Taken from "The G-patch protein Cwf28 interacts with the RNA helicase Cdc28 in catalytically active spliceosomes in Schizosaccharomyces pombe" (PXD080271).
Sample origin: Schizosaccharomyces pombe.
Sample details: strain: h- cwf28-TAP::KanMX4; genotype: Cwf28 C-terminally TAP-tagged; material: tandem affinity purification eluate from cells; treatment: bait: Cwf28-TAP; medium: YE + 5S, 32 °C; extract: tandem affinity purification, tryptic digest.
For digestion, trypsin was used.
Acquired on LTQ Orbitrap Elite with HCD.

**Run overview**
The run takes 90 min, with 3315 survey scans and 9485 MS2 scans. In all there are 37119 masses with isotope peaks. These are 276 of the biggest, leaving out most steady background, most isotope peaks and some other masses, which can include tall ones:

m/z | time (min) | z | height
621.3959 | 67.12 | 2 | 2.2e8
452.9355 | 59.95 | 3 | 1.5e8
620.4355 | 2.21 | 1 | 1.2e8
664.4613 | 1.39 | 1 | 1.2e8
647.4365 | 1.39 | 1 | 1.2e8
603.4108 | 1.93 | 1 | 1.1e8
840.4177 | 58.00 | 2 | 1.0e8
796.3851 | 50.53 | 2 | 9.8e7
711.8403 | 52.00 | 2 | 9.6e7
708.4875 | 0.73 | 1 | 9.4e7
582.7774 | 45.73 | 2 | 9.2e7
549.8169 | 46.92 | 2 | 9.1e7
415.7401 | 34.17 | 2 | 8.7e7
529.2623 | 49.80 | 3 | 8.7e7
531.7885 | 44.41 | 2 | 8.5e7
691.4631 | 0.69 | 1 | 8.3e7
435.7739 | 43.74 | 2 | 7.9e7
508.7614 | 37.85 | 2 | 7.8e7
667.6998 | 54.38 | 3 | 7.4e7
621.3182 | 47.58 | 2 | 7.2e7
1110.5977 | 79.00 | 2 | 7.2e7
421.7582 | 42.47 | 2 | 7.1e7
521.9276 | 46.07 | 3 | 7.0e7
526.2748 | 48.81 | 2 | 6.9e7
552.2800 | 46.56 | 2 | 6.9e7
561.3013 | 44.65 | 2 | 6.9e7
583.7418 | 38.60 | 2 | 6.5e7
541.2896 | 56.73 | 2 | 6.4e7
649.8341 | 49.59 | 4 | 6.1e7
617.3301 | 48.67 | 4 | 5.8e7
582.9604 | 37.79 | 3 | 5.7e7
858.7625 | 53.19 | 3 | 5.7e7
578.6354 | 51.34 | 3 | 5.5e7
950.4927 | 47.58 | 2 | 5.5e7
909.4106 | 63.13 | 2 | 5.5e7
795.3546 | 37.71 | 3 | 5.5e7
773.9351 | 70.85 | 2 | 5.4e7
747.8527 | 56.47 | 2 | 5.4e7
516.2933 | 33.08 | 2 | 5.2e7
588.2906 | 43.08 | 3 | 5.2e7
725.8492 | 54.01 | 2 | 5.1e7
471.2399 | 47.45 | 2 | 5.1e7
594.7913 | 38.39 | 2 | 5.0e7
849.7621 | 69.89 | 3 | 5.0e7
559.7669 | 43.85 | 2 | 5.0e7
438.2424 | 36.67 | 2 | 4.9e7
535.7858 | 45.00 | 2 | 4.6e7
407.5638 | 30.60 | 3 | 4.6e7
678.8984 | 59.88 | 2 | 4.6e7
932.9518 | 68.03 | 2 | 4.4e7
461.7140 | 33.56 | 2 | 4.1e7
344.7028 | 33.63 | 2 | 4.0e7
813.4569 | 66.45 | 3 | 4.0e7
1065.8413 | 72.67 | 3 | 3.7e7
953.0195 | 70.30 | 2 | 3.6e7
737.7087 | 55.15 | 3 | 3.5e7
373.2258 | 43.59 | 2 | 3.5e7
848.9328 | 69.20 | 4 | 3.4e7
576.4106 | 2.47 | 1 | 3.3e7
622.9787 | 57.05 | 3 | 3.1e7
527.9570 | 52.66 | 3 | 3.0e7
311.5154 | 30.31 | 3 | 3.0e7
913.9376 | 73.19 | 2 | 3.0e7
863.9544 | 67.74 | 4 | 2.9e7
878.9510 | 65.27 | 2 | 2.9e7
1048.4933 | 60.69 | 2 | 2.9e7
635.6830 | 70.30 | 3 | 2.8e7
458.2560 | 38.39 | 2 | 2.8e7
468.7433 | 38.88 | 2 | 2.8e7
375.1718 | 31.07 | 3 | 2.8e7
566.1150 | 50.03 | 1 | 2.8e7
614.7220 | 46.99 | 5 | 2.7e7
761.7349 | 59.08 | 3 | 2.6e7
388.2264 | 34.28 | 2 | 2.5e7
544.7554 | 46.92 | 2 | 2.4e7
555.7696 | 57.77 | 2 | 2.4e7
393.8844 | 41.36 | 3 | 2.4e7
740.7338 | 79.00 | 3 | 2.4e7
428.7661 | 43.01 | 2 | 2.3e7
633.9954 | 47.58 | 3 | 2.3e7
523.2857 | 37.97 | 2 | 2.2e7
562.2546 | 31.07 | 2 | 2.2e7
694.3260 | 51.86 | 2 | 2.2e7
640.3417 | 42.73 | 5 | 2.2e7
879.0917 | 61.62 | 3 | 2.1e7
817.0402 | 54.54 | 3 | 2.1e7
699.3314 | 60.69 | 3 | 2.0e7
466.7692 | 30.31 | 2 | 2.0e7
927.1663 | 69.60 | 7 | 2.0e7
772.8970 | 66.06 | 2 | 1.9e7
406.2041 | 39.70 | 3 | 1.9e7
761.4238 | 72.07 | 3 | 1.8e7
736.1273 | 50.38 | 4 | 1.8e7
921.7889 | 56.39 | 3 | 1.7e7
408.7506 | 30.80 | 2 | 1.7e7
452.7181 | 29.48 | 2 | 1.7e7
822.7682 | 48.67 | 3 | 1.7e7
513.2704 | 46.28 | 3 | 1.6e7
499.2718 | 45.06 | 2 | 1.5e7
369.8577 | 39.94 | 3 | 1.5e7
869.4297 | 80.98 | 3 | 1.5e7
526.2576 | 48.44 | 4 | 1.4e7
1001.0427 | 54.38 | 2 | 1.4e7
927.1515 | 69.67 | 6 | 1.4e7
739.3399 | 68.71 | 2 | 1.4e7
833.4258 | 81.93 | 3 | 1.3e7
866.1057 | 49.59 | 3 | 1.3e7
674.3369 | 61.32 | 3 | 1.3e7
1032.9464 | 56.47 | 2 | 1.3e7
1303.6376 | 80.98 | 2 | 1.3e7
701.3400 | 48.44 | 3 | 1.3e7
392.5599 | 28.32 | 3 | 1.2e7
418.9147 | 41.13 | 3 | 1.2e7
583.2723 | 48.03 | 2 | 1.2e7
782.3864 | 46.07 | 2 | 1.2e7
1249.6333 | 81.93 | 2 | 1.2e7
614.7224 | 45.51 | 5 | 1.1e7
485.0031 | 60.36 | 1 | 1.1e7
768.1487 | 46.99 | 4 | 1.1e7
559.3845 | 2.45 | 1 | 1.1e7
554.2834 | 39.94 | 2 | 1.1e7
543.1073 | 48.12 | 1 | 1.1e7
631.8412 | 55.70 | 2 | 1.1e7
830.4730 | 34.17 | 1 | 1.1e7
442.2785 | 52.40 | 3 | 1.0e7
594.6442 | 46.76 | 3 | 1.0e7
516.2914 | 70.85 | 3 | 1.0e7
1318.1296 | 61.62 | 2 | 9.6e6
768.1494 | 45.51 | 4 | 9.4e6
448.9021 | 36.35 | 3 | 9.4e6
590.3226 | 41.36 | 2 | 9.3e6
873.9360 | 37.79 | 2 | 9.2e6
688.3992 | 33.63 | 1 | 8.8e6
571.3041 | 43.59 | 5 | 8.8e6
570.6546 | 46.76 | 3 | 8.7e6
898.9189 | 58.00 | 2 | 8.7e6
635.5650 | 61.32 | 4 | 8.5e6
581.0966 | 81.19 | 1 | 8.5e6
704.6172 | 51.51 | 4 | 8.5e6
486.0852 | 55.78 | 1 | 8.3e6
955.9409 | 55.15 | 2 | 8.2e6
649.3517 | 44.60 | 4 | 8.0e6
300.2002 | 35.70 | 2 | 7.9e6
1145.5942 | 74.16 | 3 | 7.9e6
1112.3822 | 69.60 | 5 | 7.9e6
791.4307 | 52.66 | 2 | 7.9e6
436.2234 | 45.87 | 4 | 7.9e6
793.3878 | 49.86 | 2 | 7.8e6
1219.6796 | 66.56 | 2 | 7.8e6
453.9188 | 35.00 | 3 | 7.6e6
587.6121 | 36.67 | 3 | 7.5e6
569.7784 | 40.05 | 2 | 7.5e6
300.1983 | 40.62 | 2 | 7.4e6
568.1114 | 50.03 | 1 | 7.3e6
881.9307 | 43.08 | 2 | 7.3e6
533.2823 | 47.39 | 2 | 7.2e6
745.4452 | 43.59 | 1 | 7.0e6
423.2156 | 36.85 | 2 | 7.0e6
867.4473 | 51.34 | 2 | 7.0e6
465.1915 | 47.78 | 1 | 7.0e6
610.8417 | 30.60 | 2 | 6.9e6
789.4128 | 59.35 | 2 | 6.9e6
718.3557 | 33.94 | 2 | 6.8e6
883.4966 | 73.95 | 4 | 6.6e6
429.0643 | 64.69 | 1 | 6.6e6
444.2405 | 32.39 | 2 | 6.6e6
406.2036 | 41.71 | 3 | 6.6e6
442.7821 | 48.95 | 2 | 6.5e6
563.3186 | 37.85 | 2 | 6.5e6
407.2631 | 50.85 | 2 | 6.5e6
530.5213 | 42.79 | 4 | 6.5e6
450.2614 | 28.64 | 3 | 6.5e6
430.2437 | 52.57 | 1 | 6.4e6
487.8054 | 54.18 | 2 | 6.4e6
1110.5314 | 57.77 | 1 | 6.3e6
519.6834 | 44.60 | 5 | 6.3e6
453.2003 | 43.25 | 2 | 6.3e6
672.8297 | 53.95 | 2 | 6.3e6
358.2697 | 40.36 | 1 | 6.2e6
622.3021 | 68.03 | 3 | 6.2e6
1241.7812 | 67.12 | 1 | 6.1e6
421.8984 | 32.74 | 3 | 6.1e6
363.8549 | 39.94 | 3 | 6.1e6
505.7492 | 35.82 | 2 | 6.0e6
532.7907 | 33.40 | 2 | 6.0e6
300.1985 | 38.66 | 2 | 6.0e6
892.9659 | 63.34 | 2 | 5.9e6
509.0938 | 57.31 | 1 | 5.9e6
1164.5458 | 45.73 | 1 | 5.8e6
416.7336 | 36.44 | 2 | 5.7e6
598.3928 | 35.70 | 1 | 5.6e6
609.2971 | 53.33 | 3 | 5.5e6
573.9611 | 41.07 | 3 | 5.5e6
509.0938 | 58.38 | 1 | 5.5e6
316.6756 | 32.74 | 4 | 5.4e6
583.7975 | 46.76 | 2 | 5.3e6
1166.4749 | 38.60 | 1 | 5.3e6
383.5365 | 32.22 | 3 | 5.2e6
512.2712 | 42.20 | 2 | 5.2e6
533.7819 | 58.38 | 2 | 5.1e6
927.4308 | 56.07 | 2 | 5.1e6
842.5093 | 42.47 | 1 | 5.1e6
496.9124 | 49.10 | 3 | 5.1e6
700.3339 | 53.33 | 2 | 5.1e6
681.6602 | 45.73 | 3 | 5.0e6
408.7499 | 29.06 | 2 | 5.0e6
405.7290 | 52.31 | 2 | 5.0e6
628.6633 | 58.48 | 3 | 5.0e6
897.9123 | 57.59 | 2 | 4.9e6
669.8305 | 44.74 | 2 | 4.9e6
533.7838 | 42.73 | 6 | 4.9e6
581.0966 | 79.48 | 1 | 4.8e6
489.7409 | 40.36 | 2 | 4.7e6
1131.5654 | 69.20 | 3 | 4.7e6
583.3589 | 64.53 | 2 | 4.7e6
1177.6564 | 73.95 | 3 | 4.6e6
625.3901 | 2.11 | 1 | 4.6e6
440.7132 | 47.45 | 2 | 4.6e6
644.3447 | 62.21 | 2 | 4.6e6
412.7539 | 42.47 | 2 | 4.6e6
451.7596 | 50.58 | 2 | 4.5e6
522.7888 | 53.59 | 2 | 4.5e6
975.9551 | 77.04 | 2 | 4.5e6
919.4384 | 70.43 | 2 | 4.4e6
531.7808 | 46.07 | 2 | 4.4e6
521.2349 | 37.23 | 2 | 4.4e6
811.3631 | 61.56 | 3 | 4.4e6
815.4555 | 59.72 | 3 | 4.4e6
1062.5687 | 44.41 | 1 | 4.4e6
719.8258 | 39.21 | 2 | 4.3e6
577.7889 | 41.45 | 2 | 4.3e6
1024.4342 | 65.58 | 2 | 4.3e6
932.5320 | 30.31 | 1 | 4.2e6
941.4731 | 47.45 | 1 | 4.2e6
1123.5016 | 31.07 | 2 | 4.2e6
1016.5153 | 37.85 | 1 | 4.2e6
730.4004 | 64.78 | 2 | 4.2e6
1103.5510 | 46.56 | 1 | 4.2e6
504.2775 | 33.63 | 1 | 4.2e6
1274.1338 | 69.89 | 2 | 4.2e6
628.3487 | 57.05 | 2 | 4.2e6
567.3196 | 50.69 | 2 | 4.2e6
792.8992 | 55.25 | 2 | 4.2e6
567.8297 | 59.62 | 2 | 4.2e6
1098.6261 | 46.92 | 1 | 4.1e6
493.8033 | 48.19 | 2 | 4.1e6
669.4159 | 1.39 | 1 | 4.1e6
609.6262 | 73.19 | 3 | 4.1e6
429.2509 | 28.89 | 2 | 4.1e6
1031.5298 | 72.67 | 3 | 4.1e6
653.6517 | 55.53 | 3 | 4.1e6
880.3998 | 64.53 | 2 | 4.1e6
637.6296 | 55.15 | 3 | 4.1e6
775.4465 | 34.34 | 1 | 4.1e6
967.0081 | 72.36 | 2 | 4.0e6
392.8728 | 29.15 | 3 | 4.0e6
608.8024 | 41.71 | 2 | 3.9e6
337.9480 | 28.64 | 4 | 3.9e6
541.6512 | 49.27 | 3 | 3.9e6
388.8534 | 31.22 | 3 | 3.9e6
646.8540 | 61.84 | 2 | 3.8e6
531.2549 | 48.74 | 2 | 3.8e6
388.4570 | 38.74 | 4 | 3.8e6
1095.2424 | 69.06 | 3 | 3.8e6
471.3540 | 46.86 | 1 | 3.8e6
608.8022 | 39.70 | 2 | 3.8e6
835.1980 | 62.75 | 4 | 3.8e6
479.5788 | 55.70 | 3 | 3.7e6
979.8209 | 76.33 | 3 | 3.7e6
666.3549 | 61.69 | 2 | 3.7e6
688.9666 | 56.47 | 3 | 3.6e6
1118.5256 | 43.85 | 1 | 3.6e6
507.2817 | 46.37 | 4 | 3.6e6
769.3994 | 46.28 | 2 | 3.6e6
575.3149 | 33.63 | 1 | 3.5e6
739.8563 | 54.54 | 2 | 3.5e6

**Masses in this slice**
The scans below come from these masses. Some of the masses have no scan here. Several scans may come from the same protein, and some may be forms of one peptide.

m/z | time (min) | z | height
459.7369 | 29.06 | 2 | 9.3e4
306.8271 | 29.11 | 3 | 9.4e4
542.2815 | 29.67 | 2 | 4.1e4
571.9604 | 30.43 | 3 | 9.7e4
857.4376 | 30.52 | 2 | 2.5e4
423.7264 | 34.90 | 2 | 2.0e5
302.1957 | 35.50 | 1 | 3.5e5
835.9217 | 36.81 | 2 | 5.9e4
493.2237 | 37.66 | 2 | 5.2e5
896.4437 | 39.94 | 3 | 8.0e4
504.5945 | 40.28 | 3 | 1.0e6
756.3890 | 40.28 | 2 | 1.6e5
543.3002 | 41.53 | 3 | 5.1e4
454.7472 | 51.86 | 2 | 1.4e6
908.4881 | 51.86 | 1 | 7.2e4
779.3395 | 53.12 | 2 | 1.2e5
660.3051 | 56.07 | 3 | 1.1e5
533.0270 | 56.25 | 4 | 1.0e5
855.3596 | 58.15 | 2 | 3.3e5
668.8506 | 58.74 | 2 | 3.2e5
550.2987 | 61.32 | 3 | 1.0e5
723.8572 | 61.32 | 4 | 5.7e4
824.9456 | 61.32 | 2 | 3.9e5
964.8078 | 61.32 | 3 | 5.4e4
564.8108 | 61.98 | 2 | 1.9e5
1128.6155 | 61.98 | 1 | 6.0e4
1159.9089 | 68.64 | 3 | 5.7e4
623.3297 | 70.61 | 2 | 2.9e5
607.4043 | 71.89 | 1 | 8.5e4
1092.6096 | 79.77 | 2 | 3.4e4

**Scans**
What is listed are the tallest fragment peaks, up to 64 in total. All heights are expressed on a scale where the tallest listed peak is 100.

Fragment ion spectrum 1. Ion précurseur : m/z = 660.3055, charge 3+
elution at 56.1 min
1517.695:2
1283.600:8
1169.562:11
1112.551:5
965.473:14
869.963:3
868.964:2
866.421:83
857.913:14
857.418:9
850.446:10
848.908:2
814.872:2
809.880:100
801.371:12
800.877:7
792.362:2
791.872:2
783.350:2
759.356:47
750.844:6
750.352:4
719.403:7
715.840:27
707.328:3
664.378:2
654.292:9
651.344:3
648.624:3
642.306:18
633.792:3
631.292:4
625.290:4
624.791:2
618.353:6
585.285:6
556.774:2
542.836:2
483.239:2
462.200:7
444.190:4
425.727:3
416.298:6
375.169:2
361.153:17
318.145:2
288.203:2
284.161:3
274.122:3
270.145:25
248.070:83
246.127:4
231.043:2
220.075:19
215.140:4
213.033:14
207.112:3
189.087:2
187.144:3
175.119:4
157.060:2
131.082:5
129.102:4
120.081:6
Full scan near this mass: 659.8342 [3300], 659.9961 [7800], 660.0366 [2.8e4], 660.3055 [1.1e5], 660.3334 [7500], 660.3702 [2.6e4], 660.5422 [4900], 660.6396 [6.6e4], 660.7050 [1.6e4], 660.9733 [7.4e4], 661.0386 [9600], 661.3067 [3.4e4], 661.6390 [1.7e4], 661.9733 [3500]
Putative IDs:
* SC[+57.0215]LTSFNGFDMTSDKLR, 99%
Source protein: Small ribosomal subunit protein eS1A (rps101, Q09781)
Fragment matches:
ion	m/z
y14^2+	809.880
y15^2+	866.421
b2	248.070
y13^2+	759.356
y12^2+	715.840
a2	220.075
y11^2+	642.306
b3	361.153
y8	965.473
y15-NH3^2+	857.913
y14-NH3^2+	801.371
y10	1169.562
y7	850.446
y15-H2O^2+	857.418
y11	1283.600
y6	719.403
b4	462.200
y14-H2O^2+	800.877
y10^2+	585.285
y5	618.353
y13-NH3^2+	750.844
F immonium	120.081
y3	416.298
int LT	215.140
y16^3+	631.292
b4-H2O	444.190
y1	175.119
y13-H2O^2+	750.352
int C[+57.0215]L-CO	246.127
y12-NH3^2+	707.328
y11-NH3^2+	633.792
int C[+57.0215]L	274.122
y7^2+	425.727
int LT-CO	187.144
y2	288.203
int C[+57.0215]LT	375.169
y9^2+	556.774
int TS	189.087
y13	1517.695
y8^2+	483.239

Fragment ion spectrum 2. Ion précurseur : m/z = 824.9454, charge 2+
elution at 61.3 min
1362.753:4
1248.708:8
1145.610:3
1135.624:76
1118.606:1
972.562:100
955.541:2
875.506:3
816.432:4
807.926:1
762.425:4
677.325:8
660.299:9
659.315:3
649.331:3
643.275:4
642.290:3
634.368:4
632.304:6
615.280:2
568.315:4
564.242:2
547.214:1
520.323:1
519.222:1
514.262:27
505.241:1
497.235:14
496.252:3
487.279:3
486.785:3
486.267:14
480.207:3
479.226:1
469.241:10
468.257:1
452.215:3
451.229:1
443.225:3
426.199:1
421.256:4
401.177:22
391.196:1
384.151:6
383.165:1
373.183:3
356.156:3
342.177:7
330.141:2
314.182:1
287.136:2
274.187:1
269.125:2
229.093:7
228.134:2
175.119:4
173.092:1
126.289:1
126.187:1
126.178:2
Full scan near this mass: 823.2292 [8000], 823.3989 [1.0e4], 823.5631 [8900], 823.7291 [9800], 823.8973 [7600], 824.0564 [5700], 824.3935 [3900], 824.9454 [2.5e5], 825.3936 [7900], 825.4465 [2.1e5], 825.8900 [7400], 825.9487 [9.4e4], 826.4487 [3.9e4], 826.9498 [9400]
Putative IDs:
* ATNNIYPLQNVFVR, 99%
Source protein: Small ribosomal subunit protein eS1A (rps101, Q09781)
Fragment matches:
ion	m/z
y8	972.562
y9	1135.624
b5	514.262
b4	401.177
b5-NH3	497.235
a5	486.267
b6-NH3	660.299
b6	677.325
y10	1248.708
int NN	229.093
int NNI	342.177
b4-NH3	384.151
y9^2+	568.315
prec-NH3^2+	816.432
y3	421.256
y5	634.368
y11	1362.753
y1	175.119
y6	762.425
a6	649.331
b6-H2O	659.315
a4	373.183
b5-H2O	496.252
y8^2+	486.785
y7	875.506
int TNNI	443.225
int TNN	330.141
b3-H2O	269.125
b3	287.136
y8-NH3	955.541
int NI	228.134
y2	274.187
int NNIY	505.241
b2	173.092
y9-NH3	1118.606
y4	520.323
b4-H2O	383.165
int NIY	391.196

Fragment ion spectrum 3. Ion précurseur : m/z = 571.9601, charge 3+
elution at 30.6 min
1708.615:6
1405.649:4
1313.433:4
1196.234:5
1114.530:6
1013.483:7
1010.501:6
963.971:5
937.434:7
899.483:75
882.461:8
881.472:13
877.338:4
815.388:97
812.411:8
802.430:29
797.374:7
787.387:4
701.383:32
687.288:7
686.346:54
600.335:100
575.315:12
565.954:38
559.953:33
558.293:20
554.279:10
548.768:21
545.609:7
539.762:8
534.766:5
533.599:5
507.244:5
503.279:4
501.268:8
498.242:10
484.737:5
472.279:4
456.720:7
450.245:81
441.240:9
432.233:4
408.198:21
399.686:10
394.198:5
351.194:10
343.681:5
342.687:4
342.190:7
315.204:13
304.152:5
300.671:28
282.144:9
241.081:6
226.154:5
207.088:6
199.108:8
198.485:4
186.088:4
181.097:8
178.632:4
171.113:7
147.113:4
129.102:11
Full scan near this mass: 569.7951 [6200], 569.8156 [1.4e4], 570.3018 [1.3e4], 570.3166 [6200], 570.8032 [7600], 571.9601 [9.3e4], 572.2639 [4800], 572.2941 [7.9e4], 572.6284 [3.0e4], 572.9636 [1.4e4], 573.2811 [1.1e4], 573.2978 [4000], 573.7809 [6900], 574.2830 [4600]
Putative IDs:
* KPSSTGQEPTTPSTPAK, 99%
Source protein: Meiotically up-regulated protein C8C9.04 (SPAC8C9.04, O14273)
Fragment matches:
ion	m/z
y6	600.335
b8	815.388
y9^2+	450.245
y9	899.483
b7	686.346
prec-H2O^3+	565.954
y7	701.383
y8	802.430
y6^2+	300.671
b8^2+	408.198
b11-H2O^2+	548.768
b6	558.293
y3	315.204
y9-H2O	881.472
y1-H2O	129.102
y7^2+	351.194
b10-H2O^2+	498.242
b8-NH3^2+	399.686
y9-H2O^2+	441.240
b5	501.268
y9-NH3	882.461
int PT	199.108
int PT-H2O	181.097
b10	1013.483
y7-H2O^2+	342.190
int PT-CO	171.113
b9^2+	456.720
b8-H2O	797.374
y10-H2O	1010.501
b11	1114.530
b10^2+	507.244
b2	226.154
b7^2+	343.681
y1	147.113
int GQ	186.088
y7-NH3^2+	342.687
y5	503.279

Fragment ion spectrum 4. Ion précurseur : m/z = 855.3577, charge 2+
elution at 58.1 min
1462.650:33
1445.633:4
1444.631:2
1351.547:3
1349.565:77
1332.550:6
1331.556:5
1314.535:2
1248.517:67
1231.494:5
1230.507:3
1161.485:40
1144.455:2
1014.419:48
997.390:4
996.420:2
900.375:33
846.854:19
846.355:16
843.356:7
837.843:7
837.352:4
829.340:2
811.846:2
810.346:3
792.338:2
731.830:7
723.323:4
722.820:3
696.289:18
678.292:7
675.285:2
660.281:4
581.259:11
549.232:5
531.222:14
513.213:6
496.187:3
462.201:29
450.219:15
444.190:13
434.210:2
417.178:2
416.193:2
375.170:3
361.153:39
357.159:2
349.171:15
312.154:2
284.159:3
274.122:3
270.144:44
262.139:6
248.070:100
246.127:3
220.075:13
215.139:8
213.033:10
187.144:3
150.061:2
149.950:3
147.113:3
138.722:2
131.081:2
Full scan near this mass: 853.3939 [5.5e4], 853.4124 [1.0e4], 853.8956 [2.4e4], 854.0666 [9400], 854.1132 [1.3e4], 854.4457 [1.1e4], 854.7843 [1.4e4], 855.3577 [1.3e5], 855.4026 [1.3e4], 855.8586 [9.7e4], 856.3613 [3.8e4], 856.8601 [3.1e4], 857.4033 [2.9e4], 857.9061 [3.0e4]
Relative to scan 1, this peptide measures about 269.19 Da lighter. Recurring here: scan 1's b2, b3 and b4. Shifted by that mass, divided by the ion's charge: that scan's y6 to 450.219 (y4 here), y7 to 581.259 (y5 here), y10 to 900.375 (y8 here), y13 to 1248.517 (y11 here), y14^2+ to 675.285 (y12^2+ here).
Putative IDs:
* SC[+57.0215]LTSFNGFDMTSDK, 99%
Source protein: Small ribosomal subunit protein eS1A (rps101, Q09781)
Fragment matches:
ion	m/z
b2	248.070
y12	1349.565
y11	1248.517
y10	1161.485
b3	361.153
y8	900.375
y13	1462.650
b4	462.201
prec-NH3^2+	846.854
prec-H2O^2+	846.355
y4	450.219
y3	349.171
b5-H2O	531.222
b4-H2O	444.190
a2	220.075
y5	581.259
int LT	215.139
y7	843.356
y13^2+	731.830
b6-H2O	678.292
y12-NH3	1332.550
y2	262.139
y11-NH3	1231.494
b5	549.232
y12-H2O	1331.556
y13-H2O^2+ 13C	723.323
y13-NH3	1445.633
y11-H2O	1230.507
y13-H2O^2+	722.820
int C[+57.0215]LT	375.170
y1	147.113
b7	810.346
int LT-CO	187.144
int C[+57.0215]L	274.122
int C[+57.0215]L-CO	246.127
y14^2+	811.846
y10-NH3	1144.455
b7-H2O	792.338
b9-H2O	996.420
a4	434.210
int C[+57.0215]LT-H2O	357.159
y13-H2O	1444.631
y12^2+	675.285

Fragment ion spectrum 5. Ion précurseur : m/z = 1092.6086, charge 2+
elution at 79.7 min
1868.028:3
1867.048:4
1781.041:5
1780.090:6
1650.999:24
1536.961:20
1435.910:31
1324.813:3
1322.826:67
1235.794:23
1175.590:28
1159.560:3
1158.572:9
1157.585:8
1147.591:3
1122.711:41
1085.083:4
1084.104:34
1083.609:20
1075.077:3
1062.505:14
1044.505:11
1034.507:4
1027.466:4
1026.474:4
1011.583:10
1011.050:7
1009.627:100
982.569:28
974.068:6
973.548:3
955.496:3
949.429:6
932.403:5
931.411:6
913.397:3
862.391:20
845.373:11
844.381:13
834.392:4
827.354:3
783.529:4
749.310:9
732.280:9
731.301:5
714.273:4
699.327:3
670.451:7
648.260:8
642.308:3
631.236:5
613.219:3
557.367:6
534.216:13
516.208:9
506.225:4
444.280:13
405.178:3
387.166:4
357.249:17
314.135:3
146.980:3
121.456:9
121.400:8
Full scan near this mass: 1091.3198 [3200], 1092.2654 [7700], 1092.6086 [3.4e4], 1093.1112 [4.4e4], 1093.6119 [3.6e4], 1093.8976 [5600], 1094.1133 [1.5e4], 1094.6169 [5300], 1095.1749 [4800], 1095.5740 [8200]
Putative IDs:
* YGPSENTLSLIPELLLSPIK, 99%
Source protein: Cytoskeletal protein syp1 (syp1, O43059)
Fragment matches:
ion	m/z
y9	1009.627
y12	1322.826
y10	1122.711
prec-NH3^2+	1084.104
y13	1435.910
b11	1175.590
y18^2+	982.569
y15	1650.999
y11	1235.794
prec-H2O^2+	1083.609
y14	1536.961
b8	862.391
y3	357.249
b10	1062.505
y4	444.280
b8-H2O	844.381
b5	534.216
b8-NH3	845.373
b10-H2O	1044.505
b5-H2O	516.208
b11-NH3	1158.572
b7	749.310
b7-NH3	732.280
b6	648.260
b11-H2O	1157.585
y6	670.451
b9	949.429
y5	557.367
b9-H2O	931.411
b6-NH3	631.236
b7-H2O	731.301
b9-NH3	932.403
a10	1034.507
a8	834.392
b4-H2O	387.166
a5	506.225
y7	783.529
int PSE	314.135
int PSENTL	642.308
a11	1147.591
b4	405.178

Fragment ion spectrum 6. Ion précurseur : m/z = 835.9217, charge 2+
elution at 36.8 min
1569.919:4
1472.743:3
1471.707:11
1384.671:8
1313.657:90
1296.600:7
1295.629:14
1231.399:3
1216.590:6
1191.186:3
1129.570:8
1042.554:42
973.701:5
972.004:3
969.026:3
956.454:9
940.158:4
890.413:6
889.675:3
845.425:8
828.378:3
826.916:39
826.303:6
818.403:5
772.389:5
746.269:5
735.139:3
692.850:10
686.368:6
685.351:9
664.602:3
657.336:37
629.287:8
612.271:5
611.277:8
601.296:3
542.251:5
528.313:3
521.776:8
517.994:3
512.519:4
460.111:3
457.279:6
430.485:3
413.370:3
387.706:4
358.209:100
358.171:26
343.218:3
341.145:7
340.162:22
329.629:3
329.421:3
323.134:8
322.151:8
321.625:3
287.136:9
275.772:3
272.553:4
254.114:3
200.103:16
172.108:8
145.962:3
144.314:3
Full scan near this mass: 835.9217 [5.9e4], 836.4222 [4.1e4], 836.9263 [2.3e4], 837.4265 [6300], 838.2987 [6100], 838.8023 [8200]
Putative IDs:
* QASAPSSPGTTSAAVPGGK, 90%
Source protein: Meiotically up-regulated protein C8C9.04 (SPAC8C9.04, O14273)
Fragment matches:
ion	m/z
y4	358.209
b15	1313.657
y12	1042.554
prec-H2O^2+	826.916
y15^2+	657.336
b4	358.171
b4-H2O	340.162
b2	200.103
b15-H2O	1295.629
y16^2+	692.850
b3	287.136
y13	1129.570
y12^2+	521.776
b7	629.287
b7-H2O	611.277
a2	172.108
b4-NH3	341.145
b15-NH3	1296.600
y5	457.279
b7-NH3	612.271
b6	542.251
y6	528.313
a7	601.296

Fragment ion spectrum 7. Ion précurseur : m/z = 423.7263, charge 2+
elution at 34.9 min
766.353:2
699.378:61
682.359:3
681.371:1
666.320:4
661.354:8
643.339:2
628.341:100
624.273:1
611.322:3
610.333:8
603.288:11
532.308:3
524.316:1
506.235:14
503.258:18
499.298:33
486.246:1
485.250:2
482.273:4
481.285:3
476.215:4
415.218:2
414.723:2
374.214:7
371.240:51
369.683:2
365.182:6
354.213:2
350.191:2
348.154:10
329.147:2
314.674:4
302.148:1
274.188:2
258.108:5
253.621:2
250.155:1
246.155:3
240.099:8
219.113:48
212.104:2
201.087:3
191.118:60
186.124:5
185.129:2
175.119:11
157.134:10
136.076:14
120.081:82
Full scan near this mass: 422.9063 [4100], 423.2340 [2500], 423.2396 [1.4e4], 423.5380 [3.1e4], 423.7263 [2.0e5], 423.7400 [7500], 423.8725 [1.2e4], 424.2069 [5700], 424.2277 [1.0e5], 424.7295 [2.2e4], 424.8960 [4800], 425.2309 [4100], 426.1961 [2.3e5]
Putative IDs:
* FAEQPVR, 99%
Source protein: Meiotically up-regulated protein C8C9.04 (SPAC8C9.04, O14273)
Fragment matches:
ion	m/z
y5	628.341
F immonium	120.081
y6	699.378
a2	191.118
y3	371.240
b2	219.113
y4	499.298
y1	175.119
b3	348.154
int EQ-H2O	240.099
y5-H2O	610.333
int EQ	258.108
y4-NH3	482.273
y5^2+	314.674
b4	476.215
y4-H2O	481.285
int AE	201.087
prec-H2O^2+	414.723
int AEQ	329.147
y6^2+	350.191
y3-NH3	354.213
prec-NH3^2+	415.218
y2	274.188
y6-H2O	681.371
y4^2+	250.155
Probably mixed in: ARYDPYEQAR (3+, m/z 423.54): y2 246.155, y3 374.214, y4 503.258, b4 506.235, b5 603.288, y5 666.320, b6 766.353

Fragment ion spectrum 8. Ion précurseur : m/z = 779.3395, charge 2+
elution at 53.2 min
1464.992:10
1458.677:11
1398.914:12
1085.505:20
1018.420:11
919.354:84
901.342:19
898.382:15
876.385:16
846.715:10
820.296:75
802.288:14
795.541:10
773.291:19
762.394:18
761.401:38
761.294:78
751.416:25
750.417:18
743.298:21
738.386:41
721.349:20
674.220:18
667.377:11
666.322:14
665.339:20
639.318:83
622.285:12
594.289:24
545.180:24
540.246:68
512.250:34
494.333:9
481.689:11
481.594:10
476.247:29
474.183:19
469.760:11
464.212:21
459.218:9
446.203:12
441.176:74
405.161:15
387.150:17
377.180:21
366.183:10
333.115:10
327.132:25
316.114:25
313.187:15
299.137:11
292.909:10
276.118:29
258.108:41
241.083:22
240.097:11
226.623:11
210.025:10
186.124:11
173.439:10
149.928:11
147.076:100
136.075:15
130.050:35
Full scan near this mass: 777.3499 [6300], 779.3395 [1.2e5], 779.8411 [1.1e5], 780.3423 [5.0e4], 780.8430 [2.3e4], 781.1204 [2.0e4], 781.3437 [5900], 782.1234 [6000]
Putative IDs:
* YYNVVVGNDEEEQ, 99%
Source protein: Large ribosomal subunit protein eL22 (rpl22, Q09668)
Fragment matches:
ion	m/z
y1	147.076
y8	919.354
b5	639.318
y7	820.296
b3	441.176
b4	540.246
b6	738.386
y2-H2O	258.108
y1-NH3	130.050
a4	512.250
y2	276.118
int YNVV	476.247
b2	327.132
int YNV	377.180
b6-NH3	721.349
y8-H2O	901.342
y3-H2O	387.150
y3	405.161
int NVV	313.187
Y immonium	136.075
y7-H2O	802.288
b5-NH3	622.285
a2	299.137
y9	1018.420

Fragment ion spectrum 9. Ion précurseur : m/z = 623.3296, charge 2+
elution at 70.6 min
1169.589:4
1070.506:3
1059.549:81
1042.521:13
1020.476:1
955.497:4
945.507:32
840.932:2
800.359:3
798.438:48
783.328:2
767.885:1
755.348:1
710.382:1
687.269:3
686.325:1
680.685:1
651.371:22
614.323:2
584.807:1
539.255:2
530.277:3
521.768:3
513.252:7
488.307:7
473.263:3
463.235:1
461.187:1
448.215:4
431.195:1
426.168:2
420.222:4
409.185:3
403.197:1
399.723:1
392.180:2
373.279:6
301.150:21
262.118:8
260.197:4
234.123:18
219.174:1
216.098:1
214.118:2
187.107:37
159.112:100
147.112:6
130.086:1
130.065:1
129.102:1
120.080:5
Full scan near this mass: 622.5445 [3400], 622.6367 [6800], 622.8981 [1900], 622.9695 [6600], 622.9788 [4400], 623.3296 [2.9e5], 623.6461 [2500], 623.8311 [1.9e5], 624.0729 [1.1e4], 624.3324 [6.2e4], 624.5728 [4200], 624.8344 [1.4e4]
Putative IDs:
* SVNFFYDLLK, 99%
Source protein: Large ribosomal subunit protein uL22B (rpl1702, O59794)
Fragment matches:
ion	m/z
a2	159.112
y8	1059.549
y6	798.438
b2	187.107
y7	945.507
y5	651.371
b3	301.150
int NF-CO	234.123
y8-NH3	1042.521
int NF	262.118
y4	488.307
y3	373.279
y1	147.112
F immonium	120.080
y2	260.197
b4	448.215
a4	420.222
int NFF	409.185
y8^2+	530.277
y8-NH3^2+	521.768
int VN	214.118
int FYD	426.168
int YDL	392.180
prec-H2O^2+	614.323
y1-H2O	129.102
y1-NH3	130.086
y6^2+	399.723
b4-NH3	431.195

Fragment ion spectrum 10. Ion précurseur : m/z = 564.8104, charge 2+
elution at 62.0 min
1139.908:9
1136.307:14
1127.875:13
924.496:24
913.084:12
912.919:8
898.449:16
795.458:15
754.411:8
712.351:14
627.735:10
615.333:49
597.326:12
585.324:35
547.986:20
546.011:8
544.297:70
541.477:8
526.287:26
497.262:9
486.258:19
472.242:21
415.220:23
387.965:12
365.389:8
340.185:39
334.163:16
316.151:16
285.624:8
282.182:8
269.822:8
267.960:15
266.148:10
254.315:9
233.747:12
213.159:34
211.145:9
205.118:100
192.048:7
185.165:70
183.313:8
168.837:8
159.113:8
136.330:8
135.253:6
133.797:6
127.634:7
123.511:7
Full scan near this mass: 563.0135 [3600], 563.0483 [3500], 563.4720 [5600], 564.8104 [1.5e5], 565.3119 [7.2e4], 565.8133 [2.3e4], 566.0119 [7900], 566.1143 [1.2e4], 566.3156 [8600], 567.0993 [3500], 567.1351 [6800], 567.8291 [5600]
Putative IDs:
* VISDVAPLESV, 99%
Source protein: Small ribosomal subunit protein eS1A (rps101, Q09781)
Fragment matches:
ion	m/z
y2	205.118
a2	185.165
y5	544.297
y6	615.333
int PLE	340.185
b6	585.324
b2	213.159
y5-H2O	526.287
b9	924.496
b4	415.220
y3	334.163
y3-H2O	316.151
y9-H2O	898.449
b8	795.458
y6-H2O	597.326
int PL	211.145
b3-H2O	282.182

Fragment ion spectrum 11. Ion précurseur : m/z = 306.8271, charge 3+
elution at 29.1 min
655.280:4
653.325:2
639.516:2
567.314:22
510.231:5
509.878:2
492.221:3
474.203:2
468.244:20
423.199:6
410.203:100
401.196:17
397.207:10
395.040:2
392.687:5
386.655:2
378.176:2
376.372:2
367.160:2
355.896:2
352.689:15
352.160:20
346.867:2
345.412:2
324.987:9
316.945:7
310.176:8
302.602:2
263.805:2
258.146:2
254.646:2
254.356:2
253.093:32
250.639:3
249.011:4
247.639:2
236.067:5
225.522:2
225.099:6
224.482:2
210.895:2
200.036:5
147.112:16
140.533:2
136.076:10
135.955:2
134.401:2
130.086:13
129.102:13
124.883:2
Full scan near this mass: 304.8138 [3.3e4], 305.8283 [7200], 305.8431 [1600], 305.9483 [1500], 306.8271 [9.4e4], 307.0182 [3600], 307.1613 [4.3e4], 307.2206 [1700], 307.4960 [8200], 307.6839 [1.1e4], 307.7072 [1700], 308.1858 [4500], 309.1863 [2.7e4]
Putative IDs:
* VDHVASYK, 99%
Source protein: U2 snRNP component ist3 (cwf29, O94290)
Fragment matches:
ion	m/z
y7^2+	410.203
int DH	253.093
y5	567.314
b3	352.160
y4	468.244
y7-H2O^2+	401.196
y1	147.112
y6^2+	352.689
y1-H2O	129.102
y1-NH3	130.086
y3	397.207
Y immonium	136.076
y2	310.176
int DH-CO	225.099
int DHVA	423.199
int VAS	258.146

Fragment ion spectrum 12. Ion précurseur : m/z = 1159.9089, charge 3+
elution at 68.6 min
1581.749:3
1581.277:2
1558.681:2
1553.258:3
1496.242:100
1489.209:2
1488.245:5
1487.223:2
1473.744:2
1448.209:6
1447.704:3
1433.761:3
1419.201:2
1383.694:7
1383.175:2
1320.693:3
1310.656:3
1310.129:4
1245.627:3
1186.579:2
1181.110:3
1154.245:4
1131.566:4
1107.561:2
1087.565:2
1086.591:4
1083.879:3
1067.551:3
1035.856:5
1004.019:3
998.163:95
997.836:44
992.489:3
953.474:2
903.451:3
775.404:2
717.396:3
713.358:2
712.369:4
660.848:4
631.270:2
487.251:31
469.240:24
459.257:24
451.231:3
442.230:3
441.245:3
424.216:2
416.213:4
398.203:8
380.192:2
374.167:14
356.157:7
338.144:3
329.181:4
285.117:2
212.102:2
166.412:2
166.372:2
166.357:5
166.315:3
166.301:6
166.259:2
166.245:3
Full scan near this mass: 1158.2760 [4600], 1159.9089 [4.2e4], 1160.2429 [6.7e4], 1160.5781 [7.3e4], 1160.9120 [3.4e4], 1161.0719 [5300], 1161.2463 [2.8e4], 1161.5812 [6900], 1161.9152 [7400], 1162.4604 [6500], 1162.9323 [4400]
Putative IDs:
* ASASGIPGAFEEVQQTVQEDLPHPTAETVEIAR, 90%
Source protein: Meiotically up-regulated protein C8C9.04 (SPAC8C9.04, O14273)
Fragment matches:
ion	m/z
y27^2+	1496.242
b6	487.251
a6	459.257
b6-H2O	469.240
b5	374.167
b5-H2O	356.157
y24^2+	1383.694
y26^2+ 13C	1448.209
int QTV	329.181
y10	1086.591
b9	712.369
prec-NH3^3+	1154.245
y23^2+	1310.129
y20^2+	1131.566
y12^2+	660.848
y19^2+	1067.551
y26^2+	1447.704
y16^2+	903.451
y12	1320.693
y22^2+	1245.627
y21^2+	1181.110
y13^2+	717.396
y13	1433.761
y29^2+	1581.277
b29-NH3^2+	1487.223
y25^2+	1419.201
int PGAFEE	631.270
b3-H2O	212.102

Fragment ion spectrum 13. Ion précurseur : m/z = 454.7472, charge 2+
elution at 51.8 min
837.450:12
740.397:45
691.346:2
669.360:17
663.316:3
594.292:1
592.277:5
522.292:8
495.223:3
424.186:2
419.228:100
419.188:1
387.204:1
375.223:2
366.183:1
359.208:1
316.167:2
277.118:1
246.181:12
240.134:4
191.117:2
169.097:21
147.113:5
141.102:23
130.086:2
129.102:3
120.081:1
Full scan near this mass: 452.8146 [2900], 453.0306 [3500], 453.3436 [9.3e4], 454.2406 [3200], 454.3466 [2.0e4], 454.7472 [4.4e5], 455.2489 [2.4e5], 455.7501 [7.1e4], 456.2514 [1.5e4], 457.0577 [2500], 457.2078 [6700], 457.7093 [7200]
Putative IDs:
* APAFFEVK, 99%
Source protein: Small ribosomal subunit protein eS1A (rps101, Q09781) (or a close relative)
Fragment matches:
ion	m/z
y7^2+	419.228
y6	740.397
a2	141.102
b2	169.097
y5	669.360
y2	246.181
y7	837.450
y4	522.292
int PAFFE	592.277
y1	147.113
b3	240.134
int AFFE	495.223
y1-H2O	129.102
b6	663.316
int PAF	316.167
int PAFFEV	691.346
y1-NH3	130.086
int FFE	424.186
y3	375.223
int FE	277.118
b4	387.204
F immonium	120.081
a4	359.208
int AFF	366.183

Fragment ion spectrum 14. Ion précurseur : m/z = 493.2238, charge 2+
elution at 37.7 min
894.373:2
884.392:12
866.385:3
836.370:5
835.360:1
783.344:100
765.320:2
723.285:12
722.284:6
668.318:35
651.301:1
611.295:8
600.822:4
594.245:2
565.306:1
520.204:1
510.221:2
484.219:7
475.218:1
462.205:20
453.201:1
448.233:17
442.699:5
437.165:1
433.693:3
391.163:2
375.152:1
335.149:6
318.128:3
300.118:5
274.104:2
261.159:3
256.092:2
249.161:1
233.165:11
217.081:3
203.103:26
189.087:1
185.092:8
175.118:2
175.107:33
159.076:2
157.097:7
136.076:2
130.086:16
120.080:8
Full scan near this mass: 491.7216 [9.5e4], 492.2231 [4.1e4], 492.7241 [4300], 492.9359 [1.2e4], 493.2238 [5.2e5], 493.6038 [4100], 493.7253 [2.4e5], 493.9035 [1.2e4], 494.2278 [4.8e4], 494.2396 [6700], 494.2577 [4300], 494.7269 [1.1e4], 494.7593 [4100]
Putative IDs:
* TTDGYLC[+57.0215]R, 99%
Source protein: Small ribosomal subunit protein eS1A (rps101, Q09781) (or a close relative)
Fragment matches:
ion	m/z
y6	783.344
y5	668.318
a2	175.107
b2	203.103
y3	448.233
y7	884.392
b2-H2O	185.092
y4	611.295
prec-H2O^2+	484.219
y2	335.149
b3-H2O	300.118
y7^2+	442.699
b3	318.128
y7-H2O	866.385
y7-H2O^2+	433.693
int TD	217.081
y1	175.118
int TDG-H2O	256.092
Y immonium	136.076
int TDG	274.104
int TD-CO	189.087
b5-H2O	520.204
b4	375.152
b6	651.301
int TDGY	437.165

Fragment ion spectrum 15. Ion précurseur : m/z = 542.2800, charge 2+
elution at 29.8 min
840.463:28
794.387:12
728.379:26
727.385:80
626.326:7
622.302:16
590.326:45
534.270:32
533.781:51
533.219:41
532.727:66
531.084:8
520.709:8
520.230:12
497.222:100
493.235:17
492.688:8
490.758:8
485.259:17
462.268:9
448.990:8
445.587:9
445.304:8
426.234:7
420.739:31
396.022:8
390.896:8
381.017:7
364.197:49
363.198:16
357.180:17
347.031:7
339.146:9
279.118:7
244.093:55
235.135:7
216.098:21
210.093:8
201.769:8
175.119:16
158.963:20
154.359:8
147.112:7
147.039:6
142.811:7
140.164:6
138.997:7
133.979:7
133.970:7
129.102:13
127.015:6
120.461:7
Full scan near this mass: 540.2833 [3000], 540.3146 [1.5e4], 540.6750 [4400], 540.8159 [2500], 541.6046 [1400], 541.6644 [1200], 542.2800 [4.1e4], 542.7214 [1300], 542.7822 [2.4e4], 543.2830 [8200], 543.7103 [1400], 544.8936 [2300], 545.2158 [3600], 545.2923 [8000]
Putative IDs:
* NEIHQVTSR, 99%
Source protein: Meiotically up-regulated protein C8C9.04 (SPAC8C9.04, O14273)
Fragment matches:
ion	m/z
y6	727.385
b2	244.093
y6^2+	364.197
y5	590.326
y7^2+	420.739
y7	840.463
a2	216.098
y8^2+	485.259
b3	357.180
y1	175.119
b5	622.302
y3	363.198
y4	462.268

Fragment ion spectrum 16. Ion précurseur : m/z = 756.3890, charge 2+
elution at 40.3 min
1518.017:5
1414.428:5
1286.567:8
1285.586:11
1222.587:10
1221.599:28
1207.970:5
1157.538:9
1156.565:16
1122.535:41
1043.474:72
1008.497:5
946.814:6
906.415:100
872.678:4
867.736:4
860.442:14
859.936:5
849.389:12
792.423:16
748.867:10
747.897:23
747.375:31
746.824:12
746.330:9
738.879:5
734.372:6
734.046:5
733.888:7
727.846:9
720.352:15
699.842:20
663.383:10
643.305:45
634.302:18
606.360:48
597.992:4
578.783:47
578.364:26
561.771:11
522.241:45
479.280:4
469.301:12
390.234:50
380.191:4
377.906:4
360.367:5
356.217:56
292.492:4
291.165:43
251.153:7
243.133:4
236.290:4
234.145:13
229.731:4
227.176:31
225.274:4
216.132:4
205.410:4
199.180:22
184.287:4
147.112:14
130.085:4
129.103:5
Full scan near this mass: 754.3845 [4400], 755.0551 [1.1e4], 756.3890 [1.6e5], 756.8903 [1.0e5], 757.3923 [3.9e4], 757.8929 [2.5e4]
Putative IDs:
* LLELHGESQDVGSK, 99%
Source protein: Small ribosomal subunit protein eS1A (rps101, Q09781)
Fragment matches:
ion	m/z
y9	906.415
y10	1043.474
b3	356.217
y4	390.234
b5	606.360
y11^2+	578.783
y12^2+	643.305
y10^2+	522.241
y3	291.165
b10	1122.535
b2	227.176
prec-H2O^2+	747.375
b11	1221.599
a5	578.364
a2	199.180
y13^2+	699.842
y12-H2O^2+	634.302
y11	1156.565
b7	792.423
y7	720.352
y1	147.112
y2	234.145
y8	849.389
b4	469.301
b10^2+	561.771
y12	1285.586
b6	663.383
y1-H2O	129.103
int ELH	380.191
y1-NH3	130.085
y2-H2O	216.132
int LE	243.133

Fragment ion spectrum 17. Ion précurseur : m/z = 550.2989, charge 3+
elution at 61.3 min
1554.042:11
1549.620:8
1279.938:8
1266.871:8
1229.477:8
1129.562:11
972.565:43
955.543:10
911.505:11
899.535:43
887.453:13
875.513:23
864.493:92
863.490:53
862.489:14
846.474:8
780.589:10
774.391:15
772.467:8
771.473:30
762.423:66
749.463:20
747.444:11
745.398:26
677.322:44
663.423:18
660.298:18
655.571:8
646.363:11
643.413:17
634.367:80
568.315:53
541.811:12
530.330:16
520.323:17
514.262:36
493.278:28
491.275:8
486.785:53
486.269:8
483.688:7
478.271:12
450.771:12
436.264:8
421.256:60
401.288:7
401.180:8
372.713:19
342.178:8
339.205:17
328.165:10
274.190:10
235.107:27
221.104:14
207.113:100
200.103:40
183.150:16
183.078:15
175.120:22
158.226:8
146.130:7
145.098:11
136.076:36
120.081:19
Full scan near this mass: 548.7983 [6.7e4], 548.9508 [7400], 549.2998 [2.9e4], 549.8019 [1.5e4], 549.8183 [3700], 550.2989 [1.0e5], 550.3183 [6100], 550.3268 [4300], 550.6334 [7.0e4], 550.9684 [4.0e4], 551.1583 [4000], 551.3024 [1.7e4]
The same neutral mass as scan 2, in a different charge state and at about the same time. The peaks in common include scan 2's y3, y4, y5, y6, y7, y8, y8^2+ and y9^2+.
Putative IDs:
* ATNNIYPLQNVFVR, 99%
Source protein: Small ribosomal subunit protein eS1A (rps101, Q09781)
Fragment matches:
ion	m/z
y5	634.367
y6	762.423
y3	421.256
y8^2+	486.785
y9^2+	568.315
b6	677.322
y8	972.565
Y immonium	136.076
b5	514.262
y6-NH3	745.398
y7	875.513
y1	175.120
F immonium	120.081
b6-NH3	660.298
int PLQ	339.205
y4	520.323
b7	774.391
b8	887.453
y8-NH3^2+	478.271
a2	145.098
b10	1129.562
y8-NH3	955.543
y2	274.190
int NNI	342.178
a5	486.269
b4	401.180

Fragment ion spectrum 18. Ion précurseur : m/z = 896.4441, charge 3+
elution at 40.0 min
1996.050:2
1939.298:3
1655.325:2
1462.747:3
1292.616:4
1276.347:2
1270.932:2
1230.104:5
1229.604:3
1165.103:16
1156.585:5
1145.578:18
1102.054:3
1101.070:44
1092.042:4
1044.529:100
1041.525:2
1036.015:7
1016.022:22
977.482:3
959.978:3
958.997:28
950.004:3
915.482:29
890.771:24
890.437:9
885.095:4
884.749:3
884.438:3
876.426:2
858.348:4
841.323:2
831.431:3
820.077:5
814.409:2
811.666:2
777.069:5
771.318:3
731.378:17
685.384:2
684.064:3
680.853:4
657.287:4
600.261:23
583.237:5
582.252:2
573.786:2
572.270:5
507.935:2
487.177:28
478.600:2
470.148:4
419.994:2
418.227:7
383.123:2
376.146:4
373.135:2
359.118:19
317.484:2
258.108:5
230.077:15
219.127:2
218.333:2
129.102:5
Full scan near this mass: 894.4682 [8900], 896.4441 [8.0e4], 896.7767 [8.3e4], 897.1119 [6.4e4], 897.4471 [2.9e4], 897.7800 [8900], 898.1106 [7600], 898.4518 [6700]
Putative IDs:
* NDEQLGNSPASITSKPATTSAAQPSSK, 99%
Source protein: Meiotically up-regulated protein C8C9.04 (SPAC8C9.04, O14273)
Fragment matches:
ion	m/z
y22^2+	1044.529
y23^2+	1101.070
y19^2+	915.482
b4	487.177
y20^2+	958.997
prec-NH3^3+	890.771
b5	600.261
y21^2+	1016.022
b3	359.118
y12	1145.578
y15^2+	731.378
y24^2+	1165.103
b2	230.077
prec-H2O^3+	890.437
y4	418.227
b21^2+	1036.015
y25^2+ 13C	1230.104
y24-NH3^2+	1156.585
int EQ	258.108
b5-NH3	583.237
y1-H2O	129.102
y24^3+	777.069
a5	572.270
b6	657.287
b4-NH3	470.148
b8	858.348
y14^2+	680.853
b7	771.318
y25^2+	1229.604
y10	977.482
y17^2+	831.431
y20-H2O^2+	950.004
y9	876.426
int DEQ	373.135
b8-NH3	841.323
b5-H2O	582.252

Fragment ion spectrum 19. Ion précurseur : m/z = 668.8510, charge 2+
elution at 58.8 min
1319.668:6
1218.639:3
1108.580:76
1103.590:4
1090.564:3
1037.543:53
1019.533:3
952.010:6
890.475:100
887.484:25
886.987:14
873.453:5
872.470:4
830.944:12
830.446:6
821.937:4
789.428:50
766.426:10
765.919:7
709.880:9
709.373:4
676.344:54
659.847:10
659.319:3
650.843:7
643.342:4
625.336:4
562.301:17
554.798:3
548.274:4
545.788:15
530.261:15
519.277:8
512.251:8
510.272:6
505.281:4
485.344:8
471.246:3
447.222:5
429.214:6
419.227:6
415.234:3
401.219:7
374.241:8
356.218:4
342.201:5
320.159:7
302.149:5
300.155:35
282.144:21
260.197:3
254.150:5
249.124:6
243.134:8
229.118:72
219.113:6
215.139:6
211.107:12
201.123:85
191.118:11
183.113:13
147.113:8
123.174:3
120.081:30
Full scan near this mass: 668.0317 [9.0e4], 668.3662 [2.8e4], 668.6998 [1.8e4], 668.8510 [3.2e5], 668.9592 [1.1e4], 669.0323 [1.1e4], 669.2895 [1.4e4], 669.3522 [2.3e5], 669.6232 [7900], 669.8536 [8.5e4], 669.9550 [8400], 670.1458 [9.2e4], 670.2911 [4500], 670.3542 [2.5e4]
Putative IDs:
* EVAFTINGMNLK, 99%
Source protein: Large ribosomal subunit protein uL22B (rpl1702, O59794)
Fragment matches:
ion	m/z
y8	890.475
a2	201.123
y10	1108.580
b2	229.118
y6	676.344
y9	1037.543
y7	789.428
b3	300.155
F immonium	120.081
b3-H2O	282.144
y5	562.301
b5-H2O	530.261
y10-H2O^2+	545.788
b2-H2O	211.107
int AF-CO	191.118
prec-H2O^2+	659.847
y3	374.241
y1	147.113
y9^2+	519.277
int AFT	320.159
b4-H2O	429.214
int FT	249.124
y9-H2O^2+	510.272
int AF	219.113
int TI	215.139
a4	419.227
y8-NH3	873.453
b4	447.222
int AFT-H2O	302.149
y8-H2O	872.470
b5	548.274
y4	505.281
b6-H2O	643.342
y6-NH3	659.319
y10-H2O	1090.564
y10^2+	554.798
y2	260.197
y9-H2O	1019.533
Probably mixed in: VEIELVTNSSESLDPIKK (3+, m/z 667.70): b3 342.201, b4 471.246, y4 485.344, y10 1103.590

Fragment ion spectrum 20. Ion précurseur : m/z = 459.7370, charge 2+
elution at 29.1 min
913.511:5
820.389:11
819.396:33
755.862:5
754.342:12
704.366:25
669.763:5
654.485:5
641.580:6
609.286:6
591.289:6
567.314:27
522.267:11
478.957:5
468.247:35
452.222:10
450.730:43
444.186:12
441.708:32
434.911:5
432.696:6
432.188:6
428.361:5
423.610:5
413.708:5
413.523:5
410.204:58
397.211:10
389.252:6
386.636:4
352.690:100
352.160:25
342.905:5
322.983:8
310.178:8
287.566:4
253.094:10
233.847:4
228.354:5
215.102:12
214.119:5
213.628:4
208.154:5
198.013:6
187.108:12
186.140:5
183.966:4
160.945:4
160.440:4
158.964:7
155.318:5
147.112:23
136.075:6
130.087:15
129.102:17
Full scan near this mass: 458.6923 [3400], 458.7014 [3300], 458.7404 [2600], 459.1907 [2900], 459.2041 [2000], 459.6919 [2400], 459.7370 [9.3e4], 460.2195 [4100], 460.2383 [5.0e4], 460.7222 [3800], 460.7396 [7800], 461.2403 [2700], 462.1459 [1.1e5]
Same neutral mass as scan 11, in a different charge state and at about the same time. Shared peaks include that scan's b3, y1, y2, y3, y4, y5, y6^2+ and y7^2+.
Putative IDs:
* VDHVASYK, 99%
Source protein: U2 snRNP component ist3 (cwf29, O94290)
Fragment matches:
ion	m/z
y6^2+	352.690
y7^2+	410.204
prec-H2O^2+	450.730
y4	468.247
y7	819.396
y5	567.314
b3	352.160
y6	704.366
y1	147.112
y1-H2O	129.102
y1-NH3	130.087
b7-H2O	754.342
b2	215.102
a2	187.108
b5	522.267
int DH	253.094
y3	397.211
y2	310.178
Y immonium	136.075
b6-H2O	591.289

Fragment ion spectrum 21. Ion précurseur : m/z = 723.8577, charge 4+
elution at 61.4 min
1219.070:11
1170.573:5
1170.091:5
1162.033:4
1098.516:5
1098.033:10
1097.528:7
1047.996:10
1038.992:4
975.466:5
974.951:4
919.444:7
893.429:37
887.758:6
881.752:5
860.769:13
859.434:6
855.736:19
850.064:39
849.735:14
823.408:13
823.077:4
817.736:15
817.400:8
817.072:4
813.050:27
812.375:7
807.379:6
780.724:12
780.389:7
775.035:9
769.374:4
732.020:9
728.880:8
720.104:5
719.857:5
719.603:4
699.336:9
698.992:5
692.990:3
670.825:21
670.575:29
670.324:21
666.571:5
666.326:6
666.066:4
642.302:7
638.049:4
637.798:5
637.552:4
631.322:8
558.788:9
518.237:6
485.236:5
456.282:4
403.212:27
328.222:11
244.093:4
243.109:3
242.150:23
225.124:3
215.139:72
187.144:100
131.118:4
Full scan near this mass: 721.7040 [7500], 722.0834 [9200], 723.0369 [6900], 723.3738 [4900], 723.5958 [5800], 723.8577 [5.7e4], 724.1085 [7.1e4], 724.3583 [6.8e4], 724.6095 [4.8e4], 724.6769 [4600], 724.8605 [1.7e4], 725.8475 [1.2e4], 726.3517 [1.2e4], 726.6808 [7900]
Putative IDs:
* TIIQNEVEQTLS[+79.9663]PKDEKDLLDPMR, 98%
Source protein: U2 snRNP component ist3 (cwf29, O94290)
Fragment matches:
ion	m/z
a2	187.144
b2	215.139
y22^3+	893.429
y22^4+ 13C	670.575
y3	403.212
y20^3+	813.050
int IQ	242.150
y22^4+ 13C2	670.825
y22^4+	670.324
y21^3+	855.736
b3	328.222
y20^2+	1219.070
y17^2+	1047.996
y18^2+ 13C	1098.033
y18^3+	732.020
y9^2+	558.788
y19^3+	775.035
y12^2+	728.880
y5	631.322
y13^2+	812.375
y18^2+	1097.528
y15^2+	919.444
y4	518.237
y7	859.434
y17^3+	698.992
y20-H3PO4^2+	1170.091
int IQNE	485.236
prec-NH3^4+ 13C2	720.104
prec-NH3^4+ 13C	719.857
int NE	244.093
y16-NH3^2+	974.951
y17-H2O^2+	1038.992
prec-NH3^4+	719.603
b4	456.282
int QN	243.109

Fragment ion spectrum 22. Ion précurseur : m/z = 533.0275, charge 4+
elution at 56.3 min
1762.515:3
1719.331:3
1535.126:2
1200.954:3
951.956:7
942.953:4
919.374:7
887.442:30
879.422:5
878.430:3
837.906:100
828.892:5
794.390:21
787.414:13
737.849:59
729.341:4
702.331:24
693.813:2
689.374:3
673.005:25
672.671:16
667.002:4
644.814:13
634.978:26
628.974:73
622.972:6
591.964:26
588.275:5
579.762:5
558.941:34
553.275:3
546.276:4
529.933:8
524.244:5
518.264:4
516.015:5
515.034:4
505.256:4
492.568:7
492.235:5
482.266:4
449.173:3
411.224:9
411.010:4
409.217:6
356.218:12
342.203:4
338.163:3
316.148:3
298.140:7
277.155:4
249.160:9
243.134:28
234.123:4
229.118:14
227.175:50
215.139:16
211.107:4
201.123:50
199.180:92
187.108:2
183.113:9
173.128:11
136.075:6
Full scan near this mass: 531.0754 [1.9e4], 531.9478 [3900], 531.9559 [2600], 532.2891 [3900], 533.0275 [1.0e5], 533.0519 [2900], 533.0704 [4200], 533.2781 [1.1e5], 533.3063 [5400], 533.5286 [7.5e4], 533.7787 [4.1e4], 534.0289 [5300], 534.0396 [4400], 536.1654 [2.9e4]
Putative IDs:
* ILEVSLADLQKDEEHSFR, 99%
Source protein: Small ribosomal subunit protein eS1A (rps101, Q09781)
Fragment matches:
ion	m/z
y14^2+	837.906
a2	199.180
y12^2+	737.849
int SL	201.123
b2	227.175
y14^3+	558.941
y15^2+	887.442
int LE	243.134
y15^3+	591.964
y16^3+	634.978
y17^3+ 13C	673.005
y11^2+	702.331
y13^2+	794.390
y17^3+	672.671
int LE-CO	215.139
int EV	229.118
y10^2+	644.814
b3	356.218
int SL-CO	173.128
int SL-H2O	183.113
y13^3+	529.933
int EVS-H2O	298.140
y16^2+	951.956
y12^3+ 13C	492.568
y3	409.217
y9^2+	588.275
y8^2+	524.244
y9-NH3^2+	579.762
y12^3+	492.235
int EV-H2O	211.107
y4	546.276
y16-H2O^2+	942.953
y12-NH3^2+	729.341
int LEV	342.203
int EVS	316.148
y5^2+	338.163
y15-H2O^2+	878.430
y11-NH3^2+	693.813
int VS	187.108

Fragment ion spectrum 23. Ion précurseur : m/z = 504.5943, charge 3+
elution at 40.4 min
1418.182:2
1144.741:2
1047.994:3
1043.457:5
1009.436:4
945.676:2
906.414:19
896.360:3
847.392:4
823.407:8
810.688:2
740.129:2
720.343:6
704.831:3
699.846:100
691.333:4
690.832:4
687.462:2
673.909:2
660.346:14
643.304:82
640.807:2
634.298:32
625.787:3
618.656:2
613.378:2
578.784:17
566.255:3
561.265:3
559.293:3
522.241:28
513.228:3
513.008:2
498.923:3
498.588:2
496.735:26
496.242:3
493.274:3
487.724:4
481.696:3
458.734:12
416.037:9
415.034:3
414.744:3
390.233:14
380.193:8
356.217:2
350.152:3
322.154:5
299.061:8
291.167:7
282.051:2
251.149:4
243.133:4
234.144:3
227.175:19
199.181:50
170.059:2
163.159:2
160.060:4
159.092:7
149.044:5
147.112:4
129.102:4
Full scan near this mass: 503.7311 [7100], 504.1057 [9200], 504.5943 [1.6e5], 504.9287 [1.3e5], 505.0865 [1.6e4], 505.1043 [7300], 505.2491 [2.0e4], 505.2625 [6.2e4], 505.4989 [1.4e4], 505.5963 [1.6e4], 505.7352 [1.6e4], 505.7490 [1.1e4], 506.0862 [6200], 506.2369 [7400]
The same neutral mass as scan 16, at another charge and at about the same time. Recurring here: scan 16's y2, y3, y4, y9, y10^2+, y11^2+, y12^2+ and y13^2+.
Putative IDs:
* LLELHGESQDVGSK, 99%
Source protein: Small ribosomal subunit protein eS1A (rps101, Q09781)
Fragment matches:
ion	m/z
y13^2+	699.846
y12^2+	643.304
a2	199.181
y12-H2O^2+	634.298
y10^2+	522.241
b2	227.175
y9	906.414
y11^2+	578.784
y4	390.233
int ELH	380.193
y3	291.167
y13-NH3^2+	691.333
int LH	251.149
int LE	243.133
y1-H2O	129.102
y1	147.112
int LELH	493.274
prec-NH3^3+	498.923
y2	234.144
prec-H2O^3+	498.588
b3	356.217

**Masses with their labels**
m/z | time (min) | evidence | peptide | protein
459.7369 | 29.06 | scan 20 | VDHVASYK | cwf29
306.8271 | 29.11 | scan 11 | VDHVASYK | cwf29
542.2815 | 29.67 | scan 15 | NEIHQVTSR | SPAC8C9.04
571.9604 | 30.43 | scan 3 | KPSSTGQEPTTPSTPAK | SPAC8C9.04
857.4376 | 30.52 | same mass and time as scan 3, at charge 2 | KPSSTGQEPTTPSTPAK | SPAC8C9.04
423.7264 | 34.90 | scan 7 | FAEQPVR | SPAC8C9.04
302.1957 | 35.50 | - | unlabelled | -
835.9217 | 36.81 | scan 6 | QASAPSSPGTTSAAVPGGK | SPAC8C9.04
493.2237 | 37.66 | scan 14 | TTDGYLC[+57.0215]R | rps101 (or a close relative)
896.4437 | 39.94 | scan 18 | NDEQLGNSPASITSKPATTSAAQPSSK | SPAC8C9.04
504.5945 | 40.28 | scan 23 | LLELHGESQDVGSK | rps101
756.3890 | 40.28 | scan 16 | LLELHGESQDVGSK | rps101
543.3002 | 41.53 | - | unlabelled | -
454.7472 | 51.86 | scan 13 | APAFFEVK | rps101 (or a close relative)
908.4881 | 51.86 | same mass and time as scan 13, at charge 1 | APAFFEVK | rps101 (or a close relative)
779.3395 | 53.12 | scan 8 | YYNVVVGNDEEEQ | rpl22
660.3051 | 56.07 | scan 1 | SC[+57.0215]LTSFNGFDMTSDKLR | rps101
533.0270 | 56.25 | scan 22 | ILEVSLADLQKDEEHSFR | rps101
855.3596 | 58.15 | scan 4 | SC[+57.0215]LTSFNGFDMTSDK | rps101
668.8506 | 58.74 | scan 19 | EVAFTINGMNLK | rpl1702
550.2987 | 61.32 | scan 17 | ATNNIYPLQNVFVR | rps101
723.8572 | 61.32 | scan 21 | TIIQNEVEQTLS[+79.9663]PKDEKDLLDPMR | cwf29
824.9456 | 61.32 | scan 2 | ATNNIYPLQNVFVR | rps101
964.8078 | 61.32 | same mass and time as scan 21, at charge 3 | TIIQNEVEQTLS[+79.9663]PKDEKDLLDPMR | cwf29
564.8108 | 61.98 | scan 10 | VISDVAPLESV | rps101
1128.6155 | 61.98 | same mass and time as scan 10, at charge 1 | VISDVAPLESV | rps101
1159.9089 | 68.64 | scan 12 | ASASGIPGAFEEVQQTVQEDLPHPTAETVEIAR | SPAC8C9.04
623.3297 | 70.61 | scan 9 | SVNFFYDLLK | rpl1702
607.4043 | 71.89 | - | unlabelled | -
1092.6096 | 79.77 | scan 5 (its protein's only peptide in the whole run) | YGPSENTLSLIPELLLSPIK | syp1 (rests on one peptide)

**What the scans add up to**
- Scans 1, 2, 4, 10, 13, 14, 16, 17, 22 and 23: 8 peptides of Small ribosomal subunit protein eS1A (rps101, Q09781). These scans cover residues 34-41, 65-82, 95-111, 129-136, 200-213 and 228-252 of its 252 residues. 2 of the peptides could also come from a close relative.
- Scans 3, 6, 7, 12, 15 and 18: 6 peptides of Meiotically up-regulated protein C8C9.04 (SPAC8C9.04, O14273). These scans cover residues 13-21, 190-216, 348-387, 487-503 and 517-535 of its 647 residues.
- Scans 9 and 19: 2 peptides of Large ribosomal subunit protein uL22B (rpl1702, O59794). These scans cover residues 31-42 and 87-96 of its 187 residues.
- Scans 11, 20 and 21: 2 peptides of U2 snRNP component ist3 (cwf29, O94290). These scans cover residues 104-111 and 149-172 of its 217 residues.